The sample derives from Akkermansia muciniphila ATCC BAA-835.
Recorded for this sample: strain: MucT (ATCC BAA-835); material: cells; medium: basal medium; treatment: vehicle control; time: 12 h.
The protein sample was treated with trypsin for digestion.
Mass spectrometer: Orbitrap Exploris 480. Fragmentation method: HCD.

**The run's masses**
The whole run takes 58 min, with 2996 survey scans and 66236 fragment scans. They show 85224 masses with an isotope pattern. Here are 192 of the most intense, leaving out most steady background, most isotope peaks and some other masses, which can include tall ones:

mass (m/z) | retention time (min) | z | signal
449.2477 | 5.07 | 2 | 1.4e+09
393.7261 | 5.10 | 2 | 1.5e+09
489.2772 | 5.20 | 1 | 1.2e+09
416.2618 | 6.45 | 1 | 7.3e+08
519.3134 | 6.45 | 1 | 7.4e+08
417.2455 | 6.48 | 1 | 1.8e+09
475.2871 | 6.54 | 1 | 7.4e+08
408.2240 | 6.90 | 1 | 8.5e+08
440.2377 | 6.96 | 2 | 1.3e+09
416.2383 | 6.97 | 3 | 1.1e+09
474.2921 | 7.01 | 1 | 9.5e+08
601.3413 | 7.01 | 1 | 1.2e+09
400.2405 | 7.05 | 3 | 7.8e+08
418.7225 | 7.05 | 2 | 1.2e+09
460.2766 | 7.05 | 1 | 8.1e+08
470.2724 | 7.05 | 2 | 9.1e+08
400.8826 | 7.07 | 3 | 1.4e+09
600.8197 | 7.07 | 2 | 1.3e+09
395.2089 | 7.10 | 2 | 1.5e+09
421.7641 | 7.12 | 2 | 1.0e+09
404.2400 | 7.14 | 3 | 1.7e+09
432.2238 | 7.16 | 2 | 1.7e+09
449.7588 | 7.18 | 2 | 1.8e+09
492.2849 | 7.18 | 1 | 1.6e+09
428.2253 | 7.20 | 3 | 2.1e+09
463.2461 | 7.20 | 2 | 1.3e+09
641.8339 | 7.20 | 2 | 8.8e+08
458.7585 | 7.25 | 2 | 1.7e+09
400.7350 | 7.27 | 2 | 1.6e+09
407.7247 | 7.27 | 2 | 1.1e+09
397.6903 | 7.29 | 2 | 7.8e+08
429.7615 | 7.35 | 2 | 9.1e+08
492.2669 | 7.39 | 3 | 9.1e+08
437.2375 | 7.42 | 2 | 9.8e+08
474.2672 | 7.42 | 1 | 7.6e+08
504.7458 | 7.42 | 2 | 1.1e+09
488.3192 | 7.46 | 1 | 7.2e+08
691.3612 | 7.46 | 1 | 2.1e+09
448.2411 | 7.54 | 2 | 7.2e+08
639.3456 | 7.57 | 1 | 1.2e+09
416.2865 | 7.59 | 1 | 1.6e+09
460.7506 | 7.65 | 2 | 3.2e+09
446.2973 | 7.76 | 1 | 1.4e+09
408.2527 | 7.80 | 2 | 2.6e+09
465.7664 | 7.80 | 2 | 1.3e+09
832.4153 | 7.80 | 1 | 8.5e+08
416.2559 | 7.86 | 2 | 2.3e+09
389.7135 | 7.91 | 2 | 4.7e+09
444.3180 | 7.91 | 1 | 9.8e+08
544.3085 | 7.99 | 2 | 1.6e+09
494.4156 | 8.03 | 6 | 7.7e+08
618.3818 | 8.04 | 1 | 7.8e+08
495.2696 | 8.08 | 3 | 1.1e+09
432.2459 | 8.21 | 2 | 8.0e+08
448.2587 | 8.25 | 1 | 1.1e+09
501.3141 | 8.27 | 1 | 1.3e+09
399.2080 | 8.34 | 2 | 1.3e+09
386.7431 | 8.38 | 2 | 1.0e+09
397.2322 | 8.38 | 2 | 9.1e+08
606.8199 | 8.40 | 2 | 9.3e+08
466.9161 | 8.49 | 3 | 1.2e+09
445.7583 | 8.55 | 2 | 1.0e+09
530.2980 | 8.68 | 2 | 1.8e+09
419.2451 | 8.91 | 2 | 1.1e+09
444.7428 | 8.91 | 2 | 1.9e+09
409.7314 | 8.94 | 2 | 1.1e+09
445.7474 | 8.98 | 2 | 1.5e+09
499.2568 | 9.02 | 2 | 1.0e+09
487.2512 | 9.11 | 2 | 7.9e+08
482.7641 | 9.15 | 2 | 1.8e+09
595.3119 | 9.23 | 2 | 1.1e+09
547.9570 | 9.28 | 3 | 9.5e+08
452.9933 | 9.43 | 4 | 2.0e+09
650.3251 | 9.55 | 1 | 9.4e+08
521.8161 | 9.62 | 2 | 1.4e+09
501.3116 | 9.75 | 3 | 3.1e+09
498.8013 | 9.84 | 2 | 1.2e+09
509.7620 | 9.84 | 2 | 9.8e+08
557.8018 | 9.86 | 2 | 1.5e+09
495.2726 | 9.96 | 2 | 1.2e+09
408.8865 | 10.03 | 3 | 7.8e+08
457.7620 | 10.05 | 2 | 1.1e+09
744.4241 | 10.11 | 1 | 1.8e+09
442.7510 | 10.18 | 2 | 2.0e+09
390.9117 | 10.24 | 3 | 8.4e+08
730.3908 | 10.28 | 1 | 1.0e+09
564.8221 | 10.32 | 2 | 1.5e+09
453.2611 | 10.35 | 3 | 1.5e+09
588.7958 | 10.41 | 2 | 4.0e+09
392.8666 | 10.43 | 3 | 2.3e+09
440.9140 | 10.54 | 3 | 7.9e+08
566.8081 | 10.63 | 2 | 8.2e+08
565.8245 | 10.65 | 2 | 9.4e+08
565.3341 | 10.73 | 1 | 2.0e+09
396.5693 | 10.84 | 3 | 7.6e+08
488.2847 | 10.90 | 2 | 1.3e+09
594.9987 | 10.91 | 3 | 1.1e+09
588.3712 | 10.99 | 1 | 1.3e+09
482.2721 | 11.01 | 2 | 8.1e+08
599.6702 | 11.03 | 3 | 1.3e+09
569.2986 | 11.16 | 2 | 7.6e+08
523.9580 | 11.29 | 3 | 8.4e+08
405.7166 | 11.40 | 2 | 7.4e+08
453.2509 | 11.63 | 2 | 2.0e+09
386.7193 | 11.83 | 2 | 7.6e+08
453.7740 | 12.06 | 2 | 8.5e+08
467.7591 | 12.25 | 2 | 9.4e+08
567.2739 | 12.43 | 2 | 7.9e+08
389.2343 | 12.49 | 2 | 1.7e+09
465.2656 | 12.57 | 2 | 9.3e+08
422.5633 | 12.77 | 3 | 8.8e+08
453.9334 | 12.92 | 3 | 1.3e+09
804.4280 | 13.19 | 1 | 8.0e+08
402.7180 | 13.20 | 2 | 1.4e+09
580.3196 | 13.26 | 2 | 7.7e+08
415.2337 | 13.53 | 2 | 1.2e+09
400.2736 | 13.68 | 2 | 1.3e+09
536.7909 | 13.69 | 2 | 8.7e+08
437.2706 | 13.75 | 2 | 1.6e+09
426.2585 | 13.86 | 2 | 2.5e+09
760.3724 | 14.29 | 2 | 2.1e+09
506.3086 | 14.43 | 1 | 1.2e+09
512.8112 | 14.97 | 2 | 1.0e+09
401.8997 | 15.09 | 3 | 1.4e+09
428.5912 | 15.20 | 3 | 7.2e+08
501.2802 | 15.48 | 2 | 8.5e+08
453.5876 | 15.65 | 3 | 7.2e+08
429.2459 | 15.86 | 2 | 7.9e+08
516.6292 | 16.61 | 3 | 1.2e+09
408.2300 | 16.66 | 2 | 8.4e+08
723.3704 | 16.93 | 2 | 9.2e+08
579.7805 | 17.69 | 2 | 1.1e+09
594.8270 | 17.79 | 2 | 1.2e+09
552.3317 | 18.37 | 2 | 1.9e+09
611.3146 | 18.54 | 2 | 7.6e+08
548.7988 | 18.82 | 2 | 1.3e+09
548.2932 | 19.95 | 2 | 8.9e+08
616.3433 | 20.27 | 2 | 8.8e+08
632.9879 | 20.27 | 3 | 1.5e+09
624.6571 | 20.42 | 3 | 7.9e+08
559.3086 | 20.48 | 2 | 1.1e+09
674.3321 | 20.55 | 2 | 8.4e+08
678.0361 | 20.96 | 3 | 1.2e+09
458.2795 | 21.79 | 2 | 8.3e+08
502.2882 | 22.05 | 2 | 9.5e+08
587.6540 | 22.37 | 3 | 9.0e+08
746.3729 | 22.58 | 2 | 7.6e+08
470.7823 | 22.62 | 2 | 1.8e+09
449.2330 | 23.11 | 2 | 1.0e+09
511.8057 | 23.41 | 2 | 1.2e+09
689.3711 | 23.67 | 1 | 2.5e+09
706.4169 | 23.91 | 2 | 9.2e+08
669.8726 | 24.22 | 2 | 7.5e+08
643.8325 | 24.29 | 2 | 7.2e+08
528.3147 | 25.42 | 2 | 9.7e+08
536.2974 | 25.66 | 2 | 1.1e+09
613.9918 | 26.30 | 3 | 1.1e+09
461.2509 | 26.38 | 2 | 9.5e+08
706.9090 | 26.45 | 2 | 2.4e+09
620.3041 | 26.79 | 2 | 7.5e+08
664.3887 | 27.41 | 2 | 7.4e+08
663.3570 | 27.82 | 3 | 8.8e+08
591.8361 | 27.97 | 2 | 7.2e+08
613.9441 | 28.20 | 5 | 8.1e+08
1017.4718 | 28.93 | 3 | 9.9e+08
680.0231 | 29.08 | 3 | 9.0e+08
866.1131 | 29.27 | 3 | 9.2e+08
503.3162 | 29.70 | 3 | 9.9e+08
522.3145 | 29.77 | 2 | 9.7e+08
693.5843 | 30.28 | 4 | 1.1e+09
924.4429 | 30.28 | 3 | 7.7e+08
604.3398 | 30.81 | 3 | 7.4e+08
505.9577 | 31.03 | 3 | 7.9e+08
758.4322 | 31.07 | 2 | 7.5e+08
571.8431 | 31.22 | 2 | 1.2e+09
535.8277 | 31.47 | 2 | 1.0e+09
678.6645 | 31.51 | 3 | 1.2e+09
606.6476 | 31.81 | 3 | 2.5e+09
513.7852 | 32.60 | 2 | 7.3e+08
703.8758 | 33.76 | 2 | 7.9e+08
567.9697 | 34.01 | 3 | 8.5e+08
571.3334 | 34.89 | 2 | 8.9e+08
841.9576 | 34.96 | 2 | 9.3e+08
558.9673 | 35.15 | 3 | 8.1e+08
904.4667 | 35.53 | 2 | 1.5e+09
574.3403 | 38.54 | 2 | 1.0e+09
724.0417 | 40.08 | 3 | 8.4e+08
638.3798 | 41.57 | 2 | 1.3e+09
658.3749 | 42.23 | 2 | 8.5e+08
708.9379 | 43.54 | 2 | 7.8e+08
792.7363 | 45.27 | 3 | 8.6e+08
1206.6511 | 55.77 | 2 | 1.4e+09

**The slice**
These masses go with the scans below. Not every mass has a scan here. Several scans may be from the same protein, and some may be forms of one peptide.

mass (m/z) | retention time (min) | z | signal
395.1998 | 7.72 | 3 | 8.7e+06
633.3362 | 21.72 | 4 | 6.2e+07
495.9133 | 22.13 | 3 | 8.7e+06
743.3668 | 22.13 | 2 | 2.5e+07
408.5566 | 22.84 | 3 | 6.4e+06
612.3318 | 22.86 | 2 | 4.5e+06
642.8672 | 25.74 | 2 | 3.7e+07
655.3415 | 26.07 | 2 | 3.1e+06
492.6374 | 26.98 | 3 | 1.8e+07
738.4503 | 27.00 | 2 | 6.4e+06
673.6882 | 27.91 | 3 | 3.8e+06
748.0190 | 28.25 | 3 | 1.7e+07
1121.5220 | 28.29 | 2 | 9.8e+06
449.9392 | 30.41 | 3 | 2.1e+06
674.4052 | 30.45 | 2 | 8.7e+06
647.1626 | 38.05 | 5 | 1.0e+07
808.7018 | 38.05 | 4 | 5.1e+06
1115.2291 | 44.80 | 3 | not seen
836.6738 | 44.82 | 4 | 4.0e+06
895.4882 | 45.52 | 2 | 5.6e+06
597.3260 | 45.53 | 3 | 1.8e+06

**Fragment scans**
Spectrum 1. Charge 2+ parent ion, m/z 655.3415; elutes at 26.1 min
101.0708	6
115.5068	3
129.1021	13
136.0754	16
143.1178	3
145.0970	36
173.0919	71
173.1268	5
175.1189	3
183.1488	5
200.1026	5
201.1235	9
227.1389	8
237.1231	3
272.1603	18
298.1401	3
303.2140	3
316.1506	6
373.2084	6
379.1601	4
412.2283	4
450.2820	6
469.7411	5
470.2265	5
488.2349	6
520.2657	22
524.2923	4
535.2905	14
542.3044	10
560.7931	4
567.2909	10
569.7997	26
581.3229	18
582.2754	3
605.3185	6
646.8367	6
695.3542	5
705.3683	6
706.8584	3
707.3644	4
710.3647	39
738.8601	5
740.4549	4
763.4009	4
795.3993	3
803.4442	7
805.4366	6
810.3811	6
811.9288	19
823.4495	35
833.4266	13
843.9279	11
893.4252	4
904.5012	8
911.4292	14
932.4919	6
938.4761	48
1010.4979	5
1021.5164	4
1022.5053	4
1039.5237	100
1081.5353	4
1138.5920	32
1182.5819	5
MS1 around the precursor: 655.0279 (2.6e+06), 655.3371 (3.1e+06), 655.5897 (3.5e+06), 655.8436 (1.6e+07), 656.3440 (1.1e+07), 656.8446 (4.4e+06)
Peak identities: immonium Y 136.0754, y1 175.1189, a2 237.1231, precursor-NH3^2 646.8367, b7 833.4266, y8 932.4919
Matches: {"TYLLIDNSNTR": 0.90}

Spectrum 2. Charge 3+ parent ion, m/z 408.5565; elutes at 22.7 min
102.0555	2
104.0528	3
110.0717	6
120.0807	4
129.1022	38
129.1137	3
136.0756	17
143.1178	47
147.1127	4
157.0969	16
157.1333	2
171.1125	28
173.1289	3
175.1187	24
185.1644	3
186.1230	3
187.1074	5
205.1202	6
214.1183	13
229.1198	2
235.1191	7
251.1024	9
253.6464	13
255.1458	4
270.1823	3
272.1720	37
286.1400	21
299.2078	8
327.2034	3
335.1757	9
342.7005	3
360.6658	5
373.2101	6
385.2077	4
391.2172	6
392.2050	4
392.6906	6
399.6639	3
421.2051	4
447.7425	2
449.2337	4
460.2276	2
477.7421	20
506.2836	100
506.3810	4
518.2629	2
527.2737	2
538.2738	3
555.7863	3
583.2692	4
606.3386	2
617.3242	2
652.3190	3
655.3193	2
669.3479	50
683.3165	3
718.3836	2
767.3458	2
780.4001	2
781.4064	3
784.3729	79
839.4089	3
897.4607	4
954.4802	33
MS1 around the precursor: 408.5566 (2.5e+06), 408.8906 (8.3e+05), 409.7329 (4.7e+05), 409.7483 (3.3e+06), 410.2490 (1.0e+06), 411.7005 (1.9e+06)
Peak identities: immonium H 110.0717, GV-CO internal 129.1022, immonium R 129.1137, immonium Y 136.0756, a2 143.1178, GV internal 157.0969, b2 171.1125, y1 175.1187, y3^2 205.1202, GVG internal 214.1183, ID internal 229.1198, PH internal 235.1191, y4^2 253.6464, y2-NH3 255.1458, b3 270.1823, y2 272.1720, GID internal 286.1400, a4 299.2078, b4 327.2034, y5^2 335.1757, VGID internal 385.2077, y3-H2O 391.2172, y3-NH3 392.2050, y6^2 392.6906, y7^2 449.2337, y8^2 477.7421, y4 506.2836, y9^2 527.2737, y10^2 555.7863, y5-NH3 652.3190, y5 669.3479, b7 718.3836, y6-NH3 767.3458, y6 784.3729, y7 897.4607, y8 954.4802
Matches: {"LGVGIDYPHPR": 0.99}

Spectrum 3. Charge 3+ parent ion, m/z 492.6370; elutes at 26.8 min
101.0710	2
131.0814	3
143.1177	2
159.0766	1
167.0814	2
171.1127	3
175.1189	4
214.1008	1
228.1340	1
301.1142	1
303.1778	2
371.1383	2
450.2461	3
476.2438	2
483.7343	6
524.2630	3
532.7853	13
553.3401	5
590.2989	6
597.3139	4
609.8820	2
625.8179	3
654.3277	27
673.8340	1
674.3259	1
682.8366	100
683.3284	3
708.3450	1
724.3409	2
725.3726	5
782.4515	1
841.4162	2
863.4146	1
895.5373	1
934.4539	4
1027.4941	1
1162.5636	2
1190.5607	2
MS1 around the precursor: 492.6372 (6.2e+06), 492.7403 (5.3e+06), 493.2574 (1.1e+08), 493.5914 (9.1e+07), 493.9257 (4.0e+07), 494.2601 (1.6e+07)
Peak identities: immonium Q 101.0710, a2 131.0814, b2 159.0766, y9^2 553.3401, y10^2 609.8820, y6 782.4515, y7 895.5373
Matches: {"SAVLPILHEIQKK": 0.90}
Probable second peptide in the scan: QMQFFGAR [z=2] - y1 175.1189, y3 303.1778, y4 450.2461, y5 597.3139, y6 725.3726

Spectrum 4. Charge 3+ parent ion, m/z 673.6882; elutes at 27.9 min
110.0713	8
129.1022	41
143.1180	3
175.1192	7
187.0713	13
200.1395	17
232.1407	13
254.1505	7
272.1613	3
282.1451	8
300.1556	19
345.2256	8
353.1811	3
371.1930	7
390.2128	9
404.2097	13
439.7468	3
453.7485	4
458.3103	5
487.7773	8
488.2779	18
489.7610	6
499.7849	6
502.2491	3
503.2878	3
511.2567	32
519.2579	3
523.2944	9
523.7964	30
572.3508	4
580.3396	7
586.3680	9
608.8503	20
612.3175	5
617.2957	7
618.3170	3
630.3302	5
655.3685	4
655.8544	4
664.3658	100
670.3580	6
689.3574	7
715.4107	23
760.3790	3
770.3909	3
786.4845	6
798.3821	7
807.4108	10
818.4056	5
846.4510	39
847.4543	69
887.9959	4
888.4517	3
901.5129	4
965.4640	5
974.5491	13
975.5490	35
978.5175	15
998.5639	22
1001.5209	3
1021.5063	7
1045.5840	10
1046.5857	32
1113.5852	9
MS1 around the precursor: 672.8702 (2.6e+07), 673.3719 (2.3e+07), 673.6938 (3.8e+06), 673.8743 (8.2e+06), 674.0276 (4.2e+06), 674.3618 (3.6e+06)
Peak identities: immonium H 110.0713, a2 129.1022, y1 175.1192, y3 345.2256, b7^2 404.2097, b8^2 453.7485, y9^2 499.7849, b9-H2O^2 502.2491, b9^2 511.2567, y5 572.3508, b11^2 617.2957, b6 670.3580, y7 786.4845, b7 807.4108, y8 901.5129, y9 998.5639, b9 1021.5063, y10 1113.5852
Matches: {"GVERIDHVDPDITLNGLR": 0.90}
Probable second peptide in the scan: EGIAKMEQILGR [z=2] - b2 187.0713, y2 232.1407, b3 300.1556, b4 371.1930, y4 458.3103, y5 586.3680, b6 630.3302, y6 715.4107, y7 846.4510, y8 974.5491, y9 1045.5840

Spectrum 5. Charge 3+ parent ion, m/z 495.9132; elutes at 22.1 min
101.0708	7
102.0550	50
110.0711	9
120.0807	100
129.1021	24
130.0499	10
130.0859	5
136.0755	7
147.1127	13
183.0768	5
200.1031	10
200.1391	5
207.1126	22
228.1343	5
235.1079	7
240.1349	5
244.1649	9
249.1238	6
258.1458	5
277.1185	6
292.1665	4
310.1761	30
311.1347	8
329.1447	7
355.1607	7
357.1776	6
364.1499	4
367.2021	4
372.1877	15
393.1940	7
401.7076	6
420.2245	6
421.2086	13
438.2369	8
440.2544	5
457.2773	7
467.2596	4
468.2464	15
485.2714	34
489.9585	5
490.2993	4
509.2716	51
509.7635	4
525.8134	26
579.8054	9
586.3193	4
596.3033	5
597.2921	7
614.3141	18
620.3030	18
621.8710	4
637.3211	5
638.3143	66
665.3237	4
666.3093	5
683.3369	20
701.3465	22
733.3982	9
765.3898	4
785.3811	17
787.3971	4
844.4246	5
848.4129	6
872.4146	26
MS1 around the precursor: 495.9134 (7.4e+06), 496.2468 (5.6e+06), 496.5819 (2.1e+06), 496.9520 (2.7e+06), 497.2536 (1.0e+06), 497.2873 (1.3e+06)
Peak identities: immonium Q 101.0708, immonium E 102.0550, immonium F 120.0807, y1-H2O 129.1021, y1-NH3 130.0859, immonium Y 136.0755, y1 147.1127, AQ internal 200.1031, NL-CO internal 200.1391, SF-CO internal 207.1126, NL internal 228.1343, SF internal 235.1079, b2-H2O 240.1349, FE-CO internal 249.1238, b2 258.1458, FE internal 277.1185, y2-H2O 292.1665, y2 310.1761, EAQ-H2O internal 311.1347, EAQ internal 329.1447, b3-NH3 355.1607, ENL internal 357.1776, ESF internal 364.1499, b3 372.1877, y6^2 393.1940, y3-H2O 420.2245, y3-NH3 421.2086, y3 438.2369, a4 457.2773, b4-H2O 467.2596, b4-NH3 468.2464, b4 485.2714, y4 509.2716, a5 586.3193, b5-H2O 596.3033, b5-NH3 597.2921, b5 614.3141, y5-H2O 620.3030, y5 638.3143, b6-H2O 683.3369, b6 701.3465, y6 785.3811, b7 848.4129, y7 872.4146
Matches: {"KENLESFEAQYK": 0.99}

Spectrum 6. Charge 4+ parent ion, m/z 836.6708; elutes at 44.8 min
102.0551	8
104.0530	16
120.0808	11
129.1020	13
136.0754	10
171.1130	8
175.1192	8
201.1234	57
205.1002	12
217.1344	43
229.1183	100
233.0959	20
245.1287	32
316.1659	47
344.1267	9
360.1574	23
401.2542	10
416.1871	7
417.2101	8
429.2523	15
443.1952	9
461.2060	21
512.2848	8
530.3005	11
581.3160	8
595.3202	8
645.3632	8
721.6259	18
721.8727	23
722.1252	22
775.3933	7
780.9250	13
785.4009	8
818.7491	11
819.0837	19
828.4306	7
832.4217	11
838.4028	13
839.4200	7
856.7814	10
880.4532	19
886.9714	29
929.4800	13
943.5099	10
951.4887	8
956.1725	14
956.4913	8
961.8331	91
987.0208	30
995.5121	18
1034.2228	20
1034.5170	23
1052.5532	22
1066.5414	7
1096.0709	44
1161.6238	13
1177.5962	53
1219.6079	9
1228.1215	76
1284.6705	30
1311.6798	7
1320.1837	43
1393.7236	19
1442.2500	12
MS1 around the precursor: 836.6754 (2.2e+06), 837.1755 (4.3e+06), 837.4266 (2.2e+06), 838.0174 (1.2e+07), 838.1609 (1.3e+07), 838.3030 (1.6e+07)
Peak identities: immonium E 102.0551, immonium M 104.0530, immonium F 120.0808, immonium Y 136.0754, y1 175.1192, a2 201.1234, MT-CO internal 205.1002, PF-CO internal 217.1344, b2 229.1183, MT internal 233.0959, PF internal 245.1287, PFA internal 316.1659, b3 360.1574, PFAL internal 429.2523, b4-H2O 443.1952, b4 461.2060, PFALT internal 530.3005, y10^2 581.3160, y5 595.3202, y11^2 645.3632, y13^2 780.9250, y20^3 785.4009, y21^3 819.0837, precursor-NH3^4 832.4217, y7 838.4028, y22^3 856.7814, y23^3 880.4532, y15^2 886.9714, y24^3 929.4800, y16^2 943.5099, y8 951.4887, y25^3 961.8331, y17^2 987.0208, y26^3 995.5121, y18^2 1052.5532, y19^2 1096.0709, y10 1161.6238, y20^2 1177.5962, y21-NH3^2 1219.6079, y21^2 1228.1215, y22^2 1284.6705, y23-NH3^2 1311.6798, y23^2 1320.1837, y24^2 1393.7236, y25^2 1442.2500
Matches: {"VEMTPFALTYSMSLPDRDKPLLNELSGYR": 0.99}

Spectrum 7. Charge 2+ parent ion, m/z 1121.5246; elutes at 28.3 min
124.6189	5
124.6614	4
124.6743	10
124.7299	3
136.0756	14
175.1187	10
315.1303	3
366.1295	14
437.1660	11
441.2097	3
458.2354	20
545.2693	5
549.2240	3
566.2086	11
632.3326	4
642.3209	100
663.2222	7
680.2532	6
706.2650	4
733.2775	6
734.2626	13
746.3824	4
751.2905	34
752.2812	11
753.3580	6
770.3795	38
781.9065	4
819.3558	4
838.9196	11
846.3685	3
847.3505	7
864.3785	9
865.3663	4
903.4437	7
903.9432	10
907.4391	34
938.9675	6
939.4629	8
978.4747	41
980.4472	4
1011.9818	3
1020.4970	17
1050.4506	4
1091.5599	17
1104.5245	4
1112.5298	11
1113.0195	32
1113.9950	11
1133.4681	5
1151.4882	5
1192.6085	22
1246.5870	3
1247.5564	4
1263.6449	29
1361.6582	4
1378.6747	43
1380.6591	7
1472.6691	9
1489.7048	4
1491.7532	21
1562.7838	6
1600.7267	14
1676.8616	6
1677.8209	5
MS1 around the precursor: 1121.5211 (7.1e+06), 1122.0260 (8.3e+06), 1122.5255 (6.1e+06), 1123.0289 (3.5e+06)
Peak identities: immonium Y 136.0756, y1 175.1187, AEN internal 315.1303, b3 366.1295, b4 437.1660, y4-NH3 441.2097, y4 458.2354, y5 545.2693, b5 566.2086, y12^2 632.3326, y6 642.3209, b6-NH3 663.2222, b6 680.2532, b7-H2O 733.2775, b7-NH3 734.2626, y14^2 746.3824, b7 751.2905, y7-NH3 753.3580, y7 770.3795, y15^2 781.9065, y16^2 838.9196, b8-H2O 846.3685, b8-NH3 847.3505, b8 864.3785, y17^2 903.4437, y17^2 M+1 903.9432, y8 907.4391, y18^2 938.9675, y18^2 M+1 939.4629, y9 978.4747, y19-NH3^2 1011.9818, y19^2 1020.4970, y10 1091.5599, precursor-H2O^2 1112.5298, precursor-NH3^2 1113.0195, b11-H2O 1133.4681, b11 1151.4882, y11 1192.6085, b12-NH3 1247.5564, y12 1263.6449, y13-NH3 1361.6582, y13 1378.6747, b14 1472.6691, y14 1491.7532, y15 1562.7838, b15 1600.7267
Matches: {"SDYAENAIDATIAHQPSPGER": 0.99}

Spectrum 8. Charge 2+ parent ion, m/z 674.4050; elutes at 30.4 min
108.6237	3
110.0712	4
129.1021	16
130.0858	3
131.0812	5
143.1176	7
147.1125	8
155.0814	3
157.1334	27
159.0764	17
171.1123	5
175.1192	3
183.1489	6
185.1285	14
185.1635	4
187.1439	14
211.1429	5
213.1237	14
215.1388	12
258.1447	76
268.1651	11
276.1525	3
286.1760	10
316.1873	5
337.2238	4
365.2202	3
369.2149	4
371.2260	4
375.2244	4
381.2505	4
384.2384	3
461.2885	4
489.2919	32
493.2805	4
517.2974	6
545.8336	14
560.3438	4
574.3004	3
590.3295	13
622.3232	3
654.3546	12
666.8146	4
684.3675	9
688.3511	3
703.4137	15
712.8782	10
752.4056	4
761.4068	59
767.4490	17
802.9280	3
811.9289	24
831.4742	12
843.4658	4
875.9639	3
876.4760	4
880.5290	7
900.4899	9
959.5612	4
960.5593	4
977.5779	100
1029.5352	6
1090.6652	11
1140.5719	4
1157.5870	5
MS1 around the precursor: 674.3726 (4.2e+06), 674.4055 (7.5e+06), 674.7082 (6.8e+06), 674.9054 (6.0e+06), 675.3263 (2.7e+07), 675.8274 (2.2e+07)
Relative to scan 3, this peptide measures about 128.09 Da lighter. Recurring here: scan 3's b2. Shifted by that mass, divided by the ion's charge: scan 3's y6 to 654.3546 (y5 here), y7 to 767.4490 (y6 here), y9^2 to 489.2919 (y8^2 here), y10^2 to 545.8336 (y9^2 here).
Peak identities: immonium H 110.0712, y1-H2O 129.1021, y1-NH3 130.0858, a2 131.0812, AV-CO internal 143.1176, y1 147.1125, b2 159.0764, AV internal 171.1123, LP-CO internal 183.1489, LP internal 211.1429, b3 258.1447, b4 371.2260, AVLP internal 381.2505, PILH internal 461.2885, y8^2 489.2919, ILHE internal 493.2805, y4 517.2974, y9^2 545.8336, PILHE internal 590.3295, y5 654.3546, PILHEI internal 703.4137, y6 767.4490, y7 880.5290, y8-H2O 959.5612, b9 960.5593, y8 977.5779, y9 1090.6652
Matches: {"SAVLPILHEIQK": 0.99}
Probable second peptide in the scan: AITITPGPIQEGPWGKVEK [z=3] - b2 185.1285, b3 286.1760, y3 375.2244, y5 560.3438, y7 843.4658, y8 900.4899, y9 1029.5352, y10 1157.5870

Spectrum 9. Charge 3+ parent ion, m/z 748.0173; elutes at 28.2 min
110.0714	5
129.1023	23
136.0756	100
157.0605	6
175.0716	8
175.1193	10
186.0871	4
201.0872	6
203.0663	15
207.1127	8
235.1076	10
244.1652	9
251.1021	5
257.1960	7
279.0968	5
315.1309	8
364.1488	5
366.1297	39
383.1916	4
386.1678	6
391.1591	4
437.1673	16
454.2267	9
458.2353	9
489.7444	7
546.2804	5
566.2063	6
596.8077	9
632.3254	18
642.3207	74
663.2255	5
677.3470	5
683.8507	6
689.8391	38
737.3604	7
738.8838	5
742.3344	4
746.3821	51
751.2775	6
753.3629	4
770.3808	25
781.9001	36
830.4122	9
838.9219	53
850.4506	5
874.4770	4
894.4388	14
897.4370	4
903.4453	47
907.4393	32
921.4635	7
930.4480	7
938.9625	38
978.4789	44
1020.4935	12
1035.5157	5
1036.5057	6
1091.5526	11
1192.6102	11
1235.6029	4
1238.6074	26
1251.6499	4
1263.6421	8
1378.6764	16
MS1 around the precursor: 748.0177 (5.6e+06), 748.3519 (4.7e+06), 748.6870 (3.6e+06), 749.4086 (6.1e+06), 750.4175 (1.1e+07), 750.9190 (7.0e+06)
Same neutral mass as scan 7, in a different charge state and at about the same time. Recurring here: scan 7's y12^2, y13, y14^2, y15^2, y16^2, y17^2, y18^2 and y19^2.
Peak identities: immonium H 110.0714, immonium Y 136.0756, a2 175.0716, y1 175.1193, NA internal 186.0871, AE internal 201.0872, b2 203.0663, YA-CO internal 207.1127, YA internal 235.1076, DY-CO internal 251.1021, DY internal 279.0968, AEN internal 315.1309, YAE internal 364.1488, b3 366.1297, AENA internal 386.1678, b4 437.1673, y8^2 454.2267, y4 458.2353, y9^2 489.7444, y10^2 546.2804, b5 566.2063, y11^2 596.8077, y12^2 632.3254, y6 642.3207, b6-NH3 663.2255, y13^2 689.8391, y14^2 746.3821, y7 770.3808, y15^2 781.9001, y16-NH3^2 830.4122, y16^2 838.9219, y17-H2O^2 894.4388, y17^2 903.4453, y8 907.4393, y18-NH3^2 930.4480, y18^2 938.9625, y9 978.4789, y19^2 1020.4935, y10 1091.5526, y11 1192.6102, y12 1263.6421, y13 1378.6764
Matches: {"SDYAENAIDATIAHQPSPGER": 0.99}

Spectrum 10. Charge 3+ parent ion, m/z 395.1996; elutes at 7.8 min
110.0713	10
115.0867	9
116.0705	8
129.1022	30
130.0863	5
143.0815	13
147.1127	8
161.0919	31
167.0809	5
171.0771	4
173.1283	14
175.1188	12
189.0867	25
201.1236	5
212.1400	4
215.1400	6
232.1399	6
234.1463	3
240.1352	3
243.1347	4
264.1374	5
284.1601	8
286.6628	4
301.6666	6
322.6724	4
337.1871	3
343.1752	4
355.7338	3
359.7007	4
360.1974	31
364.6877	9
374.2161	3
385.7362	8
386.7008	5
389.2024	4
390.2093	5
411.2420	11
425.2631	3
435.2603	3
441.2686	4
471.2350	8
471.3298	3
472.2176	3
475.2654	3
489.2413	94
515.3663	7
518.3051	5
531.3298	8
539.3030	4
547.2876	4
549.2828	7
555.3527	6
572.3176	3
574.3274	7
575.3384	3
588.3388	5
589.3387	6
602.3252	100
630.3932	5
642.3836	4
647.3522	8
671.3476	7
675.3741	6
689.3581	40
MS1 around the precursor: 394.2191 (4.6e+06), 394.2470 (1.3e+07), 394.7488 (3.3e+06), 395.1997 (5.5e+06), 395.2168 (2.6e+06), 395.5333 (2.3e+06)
Peak identities: immonium H 110.0713, y1 175.1188, precursor-H2O^3 389.2024, y7^2 411.2420, y3 425.2631, y4 539.3030
Matches: {"QMCPGKNHIR": 0.90}
Probable second peptide in the scan: TSIEQGR [z=2] - b2 189.0867, y2 232.1399, y3 360.1974, y4 489.2413, y5 602.3252, y6 689.3581

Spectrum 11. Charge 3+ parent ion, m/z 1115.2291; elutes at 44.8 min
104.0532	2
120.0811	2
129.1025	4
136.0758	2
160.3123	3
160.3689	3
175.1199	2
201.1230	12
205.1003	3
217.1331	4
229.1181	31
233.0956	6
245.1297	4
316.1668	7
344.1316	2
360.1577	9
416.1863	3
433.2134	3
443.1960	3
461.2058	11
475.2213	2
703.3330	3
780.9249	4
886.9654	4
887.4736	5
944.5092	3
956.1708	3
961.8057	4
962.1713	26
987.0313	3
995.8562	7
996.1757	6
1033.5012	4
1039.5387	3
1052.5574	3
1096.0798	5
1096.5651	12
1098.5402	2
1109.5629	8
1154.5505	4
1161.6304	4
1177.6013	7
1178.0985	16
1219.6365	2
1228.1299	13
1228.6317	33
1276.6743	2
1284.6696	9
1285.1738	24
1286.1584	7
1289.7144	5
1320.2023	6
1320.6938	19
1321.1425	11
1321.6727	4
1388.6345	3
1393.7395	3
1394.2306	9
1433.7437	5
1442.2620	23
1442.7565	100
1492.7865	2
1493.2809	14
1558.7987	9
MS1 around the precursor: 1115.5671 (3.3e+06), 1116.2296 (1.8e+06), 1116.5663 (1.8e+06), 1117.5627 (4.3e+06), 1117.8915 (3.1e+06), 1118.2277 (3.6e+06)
The same neutral mass as scan 6, in a different charge state and at about the same time. Shared peaks include that scan's y18^2, y19^2, y20^2, y21^2, y22^2, y23^2, y24^2 and y25^2.
Peak identities: immonium M 104.0532, immonium F 120.0811, immonium Y 136.0758, y1 175.1199, a2 201.1230, b2 229.1181, PFA internal 316.1668, b3 360.1577, a4 433.2134, b4-H2O 443.1960, b4 461.2058, y13^2 780.9249, y15^2 886.9654, y15^2 M+1 887.4736, y17^2 987.0313, y18^2 1052.5574, y19^2 1096.0798, precursor-NH3^3 1109.5629, y10 1161.6304, y20^2 1177.6013, y20^2 M+1 1178.0985, y21^2 1228.1299, y21^2 M+1 1228.6317, y22^2 1284.6696, y22^2 M+1 1285.1738, y11 1289.7144, y23^2 1320.2023, y23^2 M+1 1320.6938, y24^2 1393.7395, y24^2 M+1 1394.2306, y25-NH3^2 1433.7437, y25^2 1442.2620, y26^2 1492.7865
Matches: {"VEMTPFALTYSMSLPDRDKPLLNELSGYR": 0.99}

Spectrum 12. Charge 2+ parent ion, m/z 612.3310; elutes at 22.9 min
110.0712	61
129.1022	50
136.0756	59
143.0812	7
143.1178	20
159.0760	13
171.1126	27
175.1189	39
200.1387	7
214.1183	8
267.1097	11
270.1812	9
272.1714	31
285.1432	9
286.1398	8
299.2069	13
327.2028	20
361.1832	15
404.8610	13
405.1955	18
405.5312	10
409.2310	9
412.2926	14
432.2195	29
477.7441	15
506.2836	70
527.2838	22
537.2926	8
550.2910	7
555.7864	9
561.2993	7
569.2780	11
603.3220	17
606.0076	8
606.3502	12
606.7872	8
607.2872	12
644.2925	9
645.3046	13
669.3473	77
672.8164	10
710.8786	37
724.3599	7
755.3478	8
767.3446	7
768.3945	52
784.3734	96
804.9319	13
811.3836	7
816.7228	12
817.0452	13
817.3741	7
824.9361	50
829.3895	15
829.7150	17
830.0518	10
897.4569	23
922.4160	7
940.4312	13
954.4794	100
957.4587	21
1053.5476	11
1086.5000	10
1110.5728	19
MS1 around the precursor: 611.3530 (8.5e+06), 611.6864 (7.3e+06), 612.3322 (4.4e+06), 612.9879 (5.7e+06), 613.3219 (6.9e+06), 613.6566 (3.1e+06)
Same neutral mass as scan 2, at another charge and at about the same time. Recurring here: scan 2's y2, y4, y5, y6, y7, y8, y8^2 and y10^2.
Peak identities: immonium H 110.0712, immonium Y 136.0756, a2 143.1178, b2 171.1126, y1 175.1189, GVG internal 214.1183, b3 270.1812, y2 272.1714, GID internal 286.1398, a4 299.2069, b4 327.2028, y3 409.2310, y8^2 477.7441, y4 506.2836, y10^2 555.7864, precursor-H2O^2 603.3220, y5 669.3473, y6-NH3 767.3446, y6 784.3734, y7 897.4569, y8 954.4794, y9 1053.5476, y10 1110.5728
Matches: {"LGVGIDYPHPR": 0.99}

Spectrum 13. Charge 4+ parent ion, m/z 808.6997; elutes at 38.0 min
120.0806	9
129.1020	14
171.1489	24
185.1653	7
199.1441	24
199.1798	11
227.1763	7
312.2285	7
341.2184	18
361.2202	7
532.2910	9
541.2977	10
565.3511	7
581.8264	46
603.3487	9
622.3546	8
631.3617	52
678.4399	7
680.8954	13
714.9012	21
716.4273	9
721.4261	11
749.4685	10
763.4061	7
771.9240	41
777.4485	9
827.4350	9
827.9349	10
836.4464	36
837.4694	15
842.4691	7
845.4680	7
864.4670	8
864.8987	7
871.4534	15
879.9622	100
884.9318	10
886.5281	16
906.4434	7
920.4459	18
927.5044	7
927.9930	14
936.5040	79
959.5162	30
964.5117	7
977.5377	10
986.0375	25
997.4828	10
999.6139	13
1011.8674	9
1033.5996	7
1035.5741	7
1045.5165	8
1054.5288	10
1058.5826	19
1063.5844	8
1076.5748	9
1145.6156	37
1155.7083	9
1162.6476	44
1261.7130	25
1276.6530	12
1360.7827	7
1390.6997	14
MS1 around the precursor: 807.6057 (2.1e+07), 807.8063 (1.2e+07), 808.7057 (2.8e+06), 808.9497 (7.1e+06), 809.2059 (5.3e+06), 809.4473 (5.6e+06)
Peak identities: y1-H2O 129.1020, a2 171.1489, b2 199.1441, b3 312.2285, b5 541.2977, y4 565.3511, b11^2 581.8264, b12-H2O^2 622.3546, b12^2 631.3617, b13^2 680.8954, y13^2 714.9012, y6 749.4685, y14-NH3^2 763.4061, y14^2 771.9240, y15-H2O^2 827.4350, y15-NH3^2 827.9349, y15^2 836.4464, b16^2 845.4680, y16-NH3^2 871.4534, y16^2 879.9622, y7 886.5281, y17-H2O^2 927.5044, y17-NH3^2 927.9930, y17^2 936.5040, y18^2 986.0375, y8 999.6139, b10 1033.5996, y19^2 1035.5741, b11-NH3 1145.6156, y10 1155.7083, b11 1162.6476, b12 1261.7130, b13 1360.7827
Matches: {"VVLNDPKAPVEVVLSENGSEGVIHALVYRK": 0.99}
Probable second peptide in the scan: LLNMSVNEIELSVR [z=2] - b2 227.1763, b3 341.2184, y3 361.2202, y5 603.3487, y6 716.4273, y8 959.5162, y9 1058.5826, y11 1276.6530, y12 1390.6997

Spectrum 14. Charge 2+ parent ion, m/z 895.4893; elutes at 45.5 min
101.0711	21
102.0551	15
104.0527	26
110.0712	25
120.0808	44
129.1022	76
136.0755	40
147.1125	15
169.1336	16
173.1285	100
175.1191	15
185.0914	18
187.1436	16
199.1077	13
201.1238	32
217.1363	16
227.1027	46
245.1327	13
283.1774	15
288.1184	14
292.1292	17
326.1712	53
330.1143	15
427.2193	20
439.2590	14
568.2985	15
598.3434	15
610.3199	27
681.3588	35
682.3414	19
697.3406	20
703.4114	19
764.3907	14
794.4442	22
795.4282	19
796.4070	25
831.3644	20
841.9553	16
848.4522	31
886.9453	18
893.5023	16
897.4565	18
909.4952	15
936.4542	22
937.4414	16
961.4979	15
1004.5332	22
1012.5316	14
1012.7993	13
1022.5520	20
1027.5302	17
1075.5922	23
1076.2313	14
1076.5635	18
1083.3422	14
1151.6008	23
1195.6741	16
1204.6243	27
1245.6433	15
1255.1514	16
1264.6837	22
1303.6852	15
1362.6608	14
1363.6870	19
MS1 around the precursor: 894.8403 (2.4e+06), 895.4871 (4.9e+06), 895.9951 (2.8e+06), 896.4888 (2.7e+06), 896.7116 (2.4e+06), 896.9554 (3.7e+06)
Peak identities: immonium Q 101.0711, immonium E 102.0551, immonium Y 136.0755, a2 173.1285, b2 201.1238, PEV internal 326.1712, b4 427.2193, PEVL internal 439.2590, PEVLE internal 568.2985, y5 610.3199, y6 681.3588, PEVLEE internal 697.3406, y7 794.4442, y14^2 795.4282, b15-H2O^2 841.9553, y8 893.5023, b8 897.4565, y9-H2O 1004.5332, y9 1022.5520, y10 1151.6008, y11 1264.6837
Matches: {"VTPEVLEEVIAKYQTA": 0.90}

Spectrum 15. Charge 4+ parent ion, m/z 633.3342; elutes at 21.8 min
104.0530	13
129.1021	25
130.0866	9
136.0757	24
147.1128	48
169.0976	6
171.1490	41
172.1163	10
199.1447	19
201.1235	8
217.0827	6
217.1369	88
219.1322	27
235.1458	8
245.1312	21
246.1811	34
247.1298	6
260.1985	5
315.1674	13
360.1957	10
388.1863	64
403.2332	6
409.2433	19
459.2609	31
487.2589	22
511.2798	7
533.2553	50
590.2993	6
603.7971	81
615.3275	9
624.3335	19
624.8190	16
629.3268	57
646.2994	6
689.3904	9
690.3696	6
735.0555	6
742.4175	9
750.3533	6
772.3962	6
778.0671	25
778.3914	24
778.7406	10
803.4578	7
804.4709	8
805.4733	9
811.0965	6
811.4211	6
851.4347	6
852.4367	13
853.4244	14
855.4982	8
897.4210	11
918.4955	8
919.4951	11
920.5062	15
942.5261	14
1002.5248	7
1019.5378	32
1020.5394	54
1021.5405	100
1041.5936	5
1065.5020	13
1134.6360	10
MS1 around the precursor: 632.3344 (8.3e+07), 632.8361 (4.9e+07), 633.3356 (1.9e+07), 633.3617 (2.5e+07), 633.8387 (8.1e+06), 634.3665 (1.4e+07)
Peak identities: y1-H2O 129.1021, y1-NH3 130.0866, immonium Y 136.0757, y1 147.1128, a2 171.1490, b2 199.1447, y6^2 315.1674, y4 403.2332, y6 629.3268, y20^3 735.0555, y7 742.4175, y21^3 778.0671, y22^3 811.0965, y8 855.4982, y17-H2O^2 919.4951, y9 942.5261, y10 1041.5936
Matches: {"VVESPYRTEEGKNVSLIPEGAQK": 0.90}

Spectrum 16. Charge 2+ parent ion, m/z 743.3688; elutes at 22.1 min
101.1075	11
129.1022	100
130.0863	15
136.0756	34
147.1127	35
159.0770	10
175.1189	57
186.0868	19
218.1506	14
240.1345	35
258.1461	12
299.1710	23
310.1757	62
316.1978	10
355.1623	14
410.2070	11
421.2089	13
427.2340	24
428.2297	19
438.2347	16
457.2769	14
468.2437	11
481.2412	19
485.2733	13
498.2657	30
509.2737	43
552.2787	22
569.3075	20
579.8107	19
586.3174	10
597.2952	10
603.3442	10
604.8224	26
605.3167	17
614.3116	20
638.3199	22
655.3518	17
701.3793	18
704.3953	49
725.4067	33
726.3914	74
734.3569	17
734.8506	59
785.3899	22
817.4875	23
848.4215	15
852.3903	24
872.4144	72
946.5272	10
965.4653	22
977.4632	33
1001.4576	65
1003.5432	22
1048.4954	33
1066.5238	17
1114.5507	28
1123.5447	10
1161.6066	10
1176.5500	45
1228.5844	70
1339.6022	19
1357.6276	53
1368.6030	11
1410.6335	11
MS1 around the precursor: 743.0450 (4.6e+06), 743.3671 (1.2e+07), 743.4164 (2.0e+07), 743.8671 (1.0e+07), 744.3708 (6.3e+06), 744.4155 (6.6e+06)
The same neutral mass as scan 5, at another charge and at about the same time. The peaks in common include scan 5's b7, y1, y2, y3, y4, y5, y6 and y7.
Peak identities: a1 101.1075, y1-H2O 129.1022, y1-NH3 130.0863, immonium Y 136.0756, y1 147.1127, b2-H2O 240.1345, b2 258.1461, y2 310.1757, b3-NH3 355.1623, y3-NH3 421.2089, y3 438.2347, a4 457.2769, b4-NH3 468.2437, b4 485.2733, y4 509.2737, a5 586.3174, b5-NH3 597.2952, b5 614.3116, y5 638.3199, precursor-H2O^2 734.3569, precursor-NH3^2 734.8506, y6 785.3899, b7 848.4215, y7 872.4144, b8 977.4632, y8 1001.4576, b9 1048.4954, y9 1114.5507, b10 1176.5500, y10 1228.5844, b11 1339.6022, y11 1357.6276
Matches: {"KENLESFEAQYK": 0.99}

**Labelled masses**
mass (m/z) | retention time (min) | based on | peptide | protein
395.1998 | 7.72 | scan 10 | QMCPGKNHIR | NADH dehydrogenase (Ubiquinone) 24 kDa subunit (B2ULY9)
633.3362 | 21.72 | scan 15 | VVESPYRTEEGKNVSLIPEGAQK | ftsH
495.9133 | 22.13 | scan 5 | KENLESFEAQYK | ftsH
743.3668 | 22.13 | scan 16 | KENLESFEAQYK | ftsH
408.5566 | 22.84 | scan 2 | LGVGIDYPHPR | coaX
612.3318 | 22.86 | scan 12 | LGVGIDYPHPR | coaX
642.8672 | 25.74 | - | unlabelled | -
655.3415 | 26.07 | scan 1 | TYLLIDNSNTR | coaX
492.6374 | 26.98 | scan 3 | SAVLPILHEIQKK | NADH dehydrogenase (Ubiquinone) 24 kDa subunit (B2ULY9)
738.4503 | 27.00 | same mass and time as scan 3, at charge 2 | SAVLPILHEIQKK | NADH dehydrogenase (Ubiquinone) 24 kDa subunit (B2ULY9)
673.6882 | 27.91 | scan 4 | GVERIDHVDPDITLNGLR | coaX
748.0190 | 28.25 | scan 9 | SDYAENAIDATIAHQPSPGER | NADH dehydrogenase (Ubiquinone) 24 kDa subunit (B2ULY9)
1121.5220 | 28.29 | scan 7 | SDYAENAIDATIAHQPSPGER | NADH dehydrogenase (Ubiquinone) 24 kDa subunit (B2ULY9)
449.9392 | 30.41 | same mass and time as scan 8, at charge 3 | SAVLPILHEIQK | NADH dehydrogenase (Ubiquinone) 24 kDa subunit (B2ULY9)
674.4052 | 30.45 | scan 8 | SAVLPILHEIQK | NADH dehydrogenase (Ubiquinone) 24 kDa subunit (B2ULY9)
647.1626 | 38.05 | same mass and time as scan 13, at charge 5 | VVLNDPKAPVEVVLSENGSEGVIHALVYRK | ftsH
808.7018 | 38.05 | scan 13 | VVLNDPKAPVEVVLSENGSEGVIHALVYRK | ftsH
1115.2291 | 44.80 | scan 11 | VEMTPFALTYSMSLPDRDKPLLNELSGYR | ftsH
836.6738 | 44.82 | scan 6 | VEMTPFALTYSMSLPDRDKPLLNELSGYR | ftsH
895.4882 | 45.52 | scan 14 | VTPEVLEEVIAKYQTA | NADH dehydrogenase (Ubiquinone) 24 kDa subunit (B2ULY9)
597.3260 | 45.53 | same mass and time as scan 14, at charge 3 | VTPEVLEEVIAKYQTA | NADH dehydrogenase (Ubiquinone) 24 kDa subunit (B2ULY9)

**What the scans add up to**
- Scans 1, 2, 4 and 12: 3 peptides of Type III pantothenate kinase (coaX, B2UQS1). These scans cover residues 2-12, 82-92 and 218-235 of its 242 residues.
- Scans 3, 7, 8, 9, 10 and 14: 5 peptides of NADH dehydrogenase (Ubiquinone) 24 kDa subunit (Amuc_1613, B2ULY9). These scans cover residues 2-22, 51-63, 98-107 and 178-193 of its 193 residues.
- Scans 5, 6, 11, 13, 15 and 16: 4 peptides of ATP-dependent zinc metalloprotease FtsH (ftsH, B2UMY1). These scans cover residues 51-62, 66-95 and 101-152 of its 812 residues.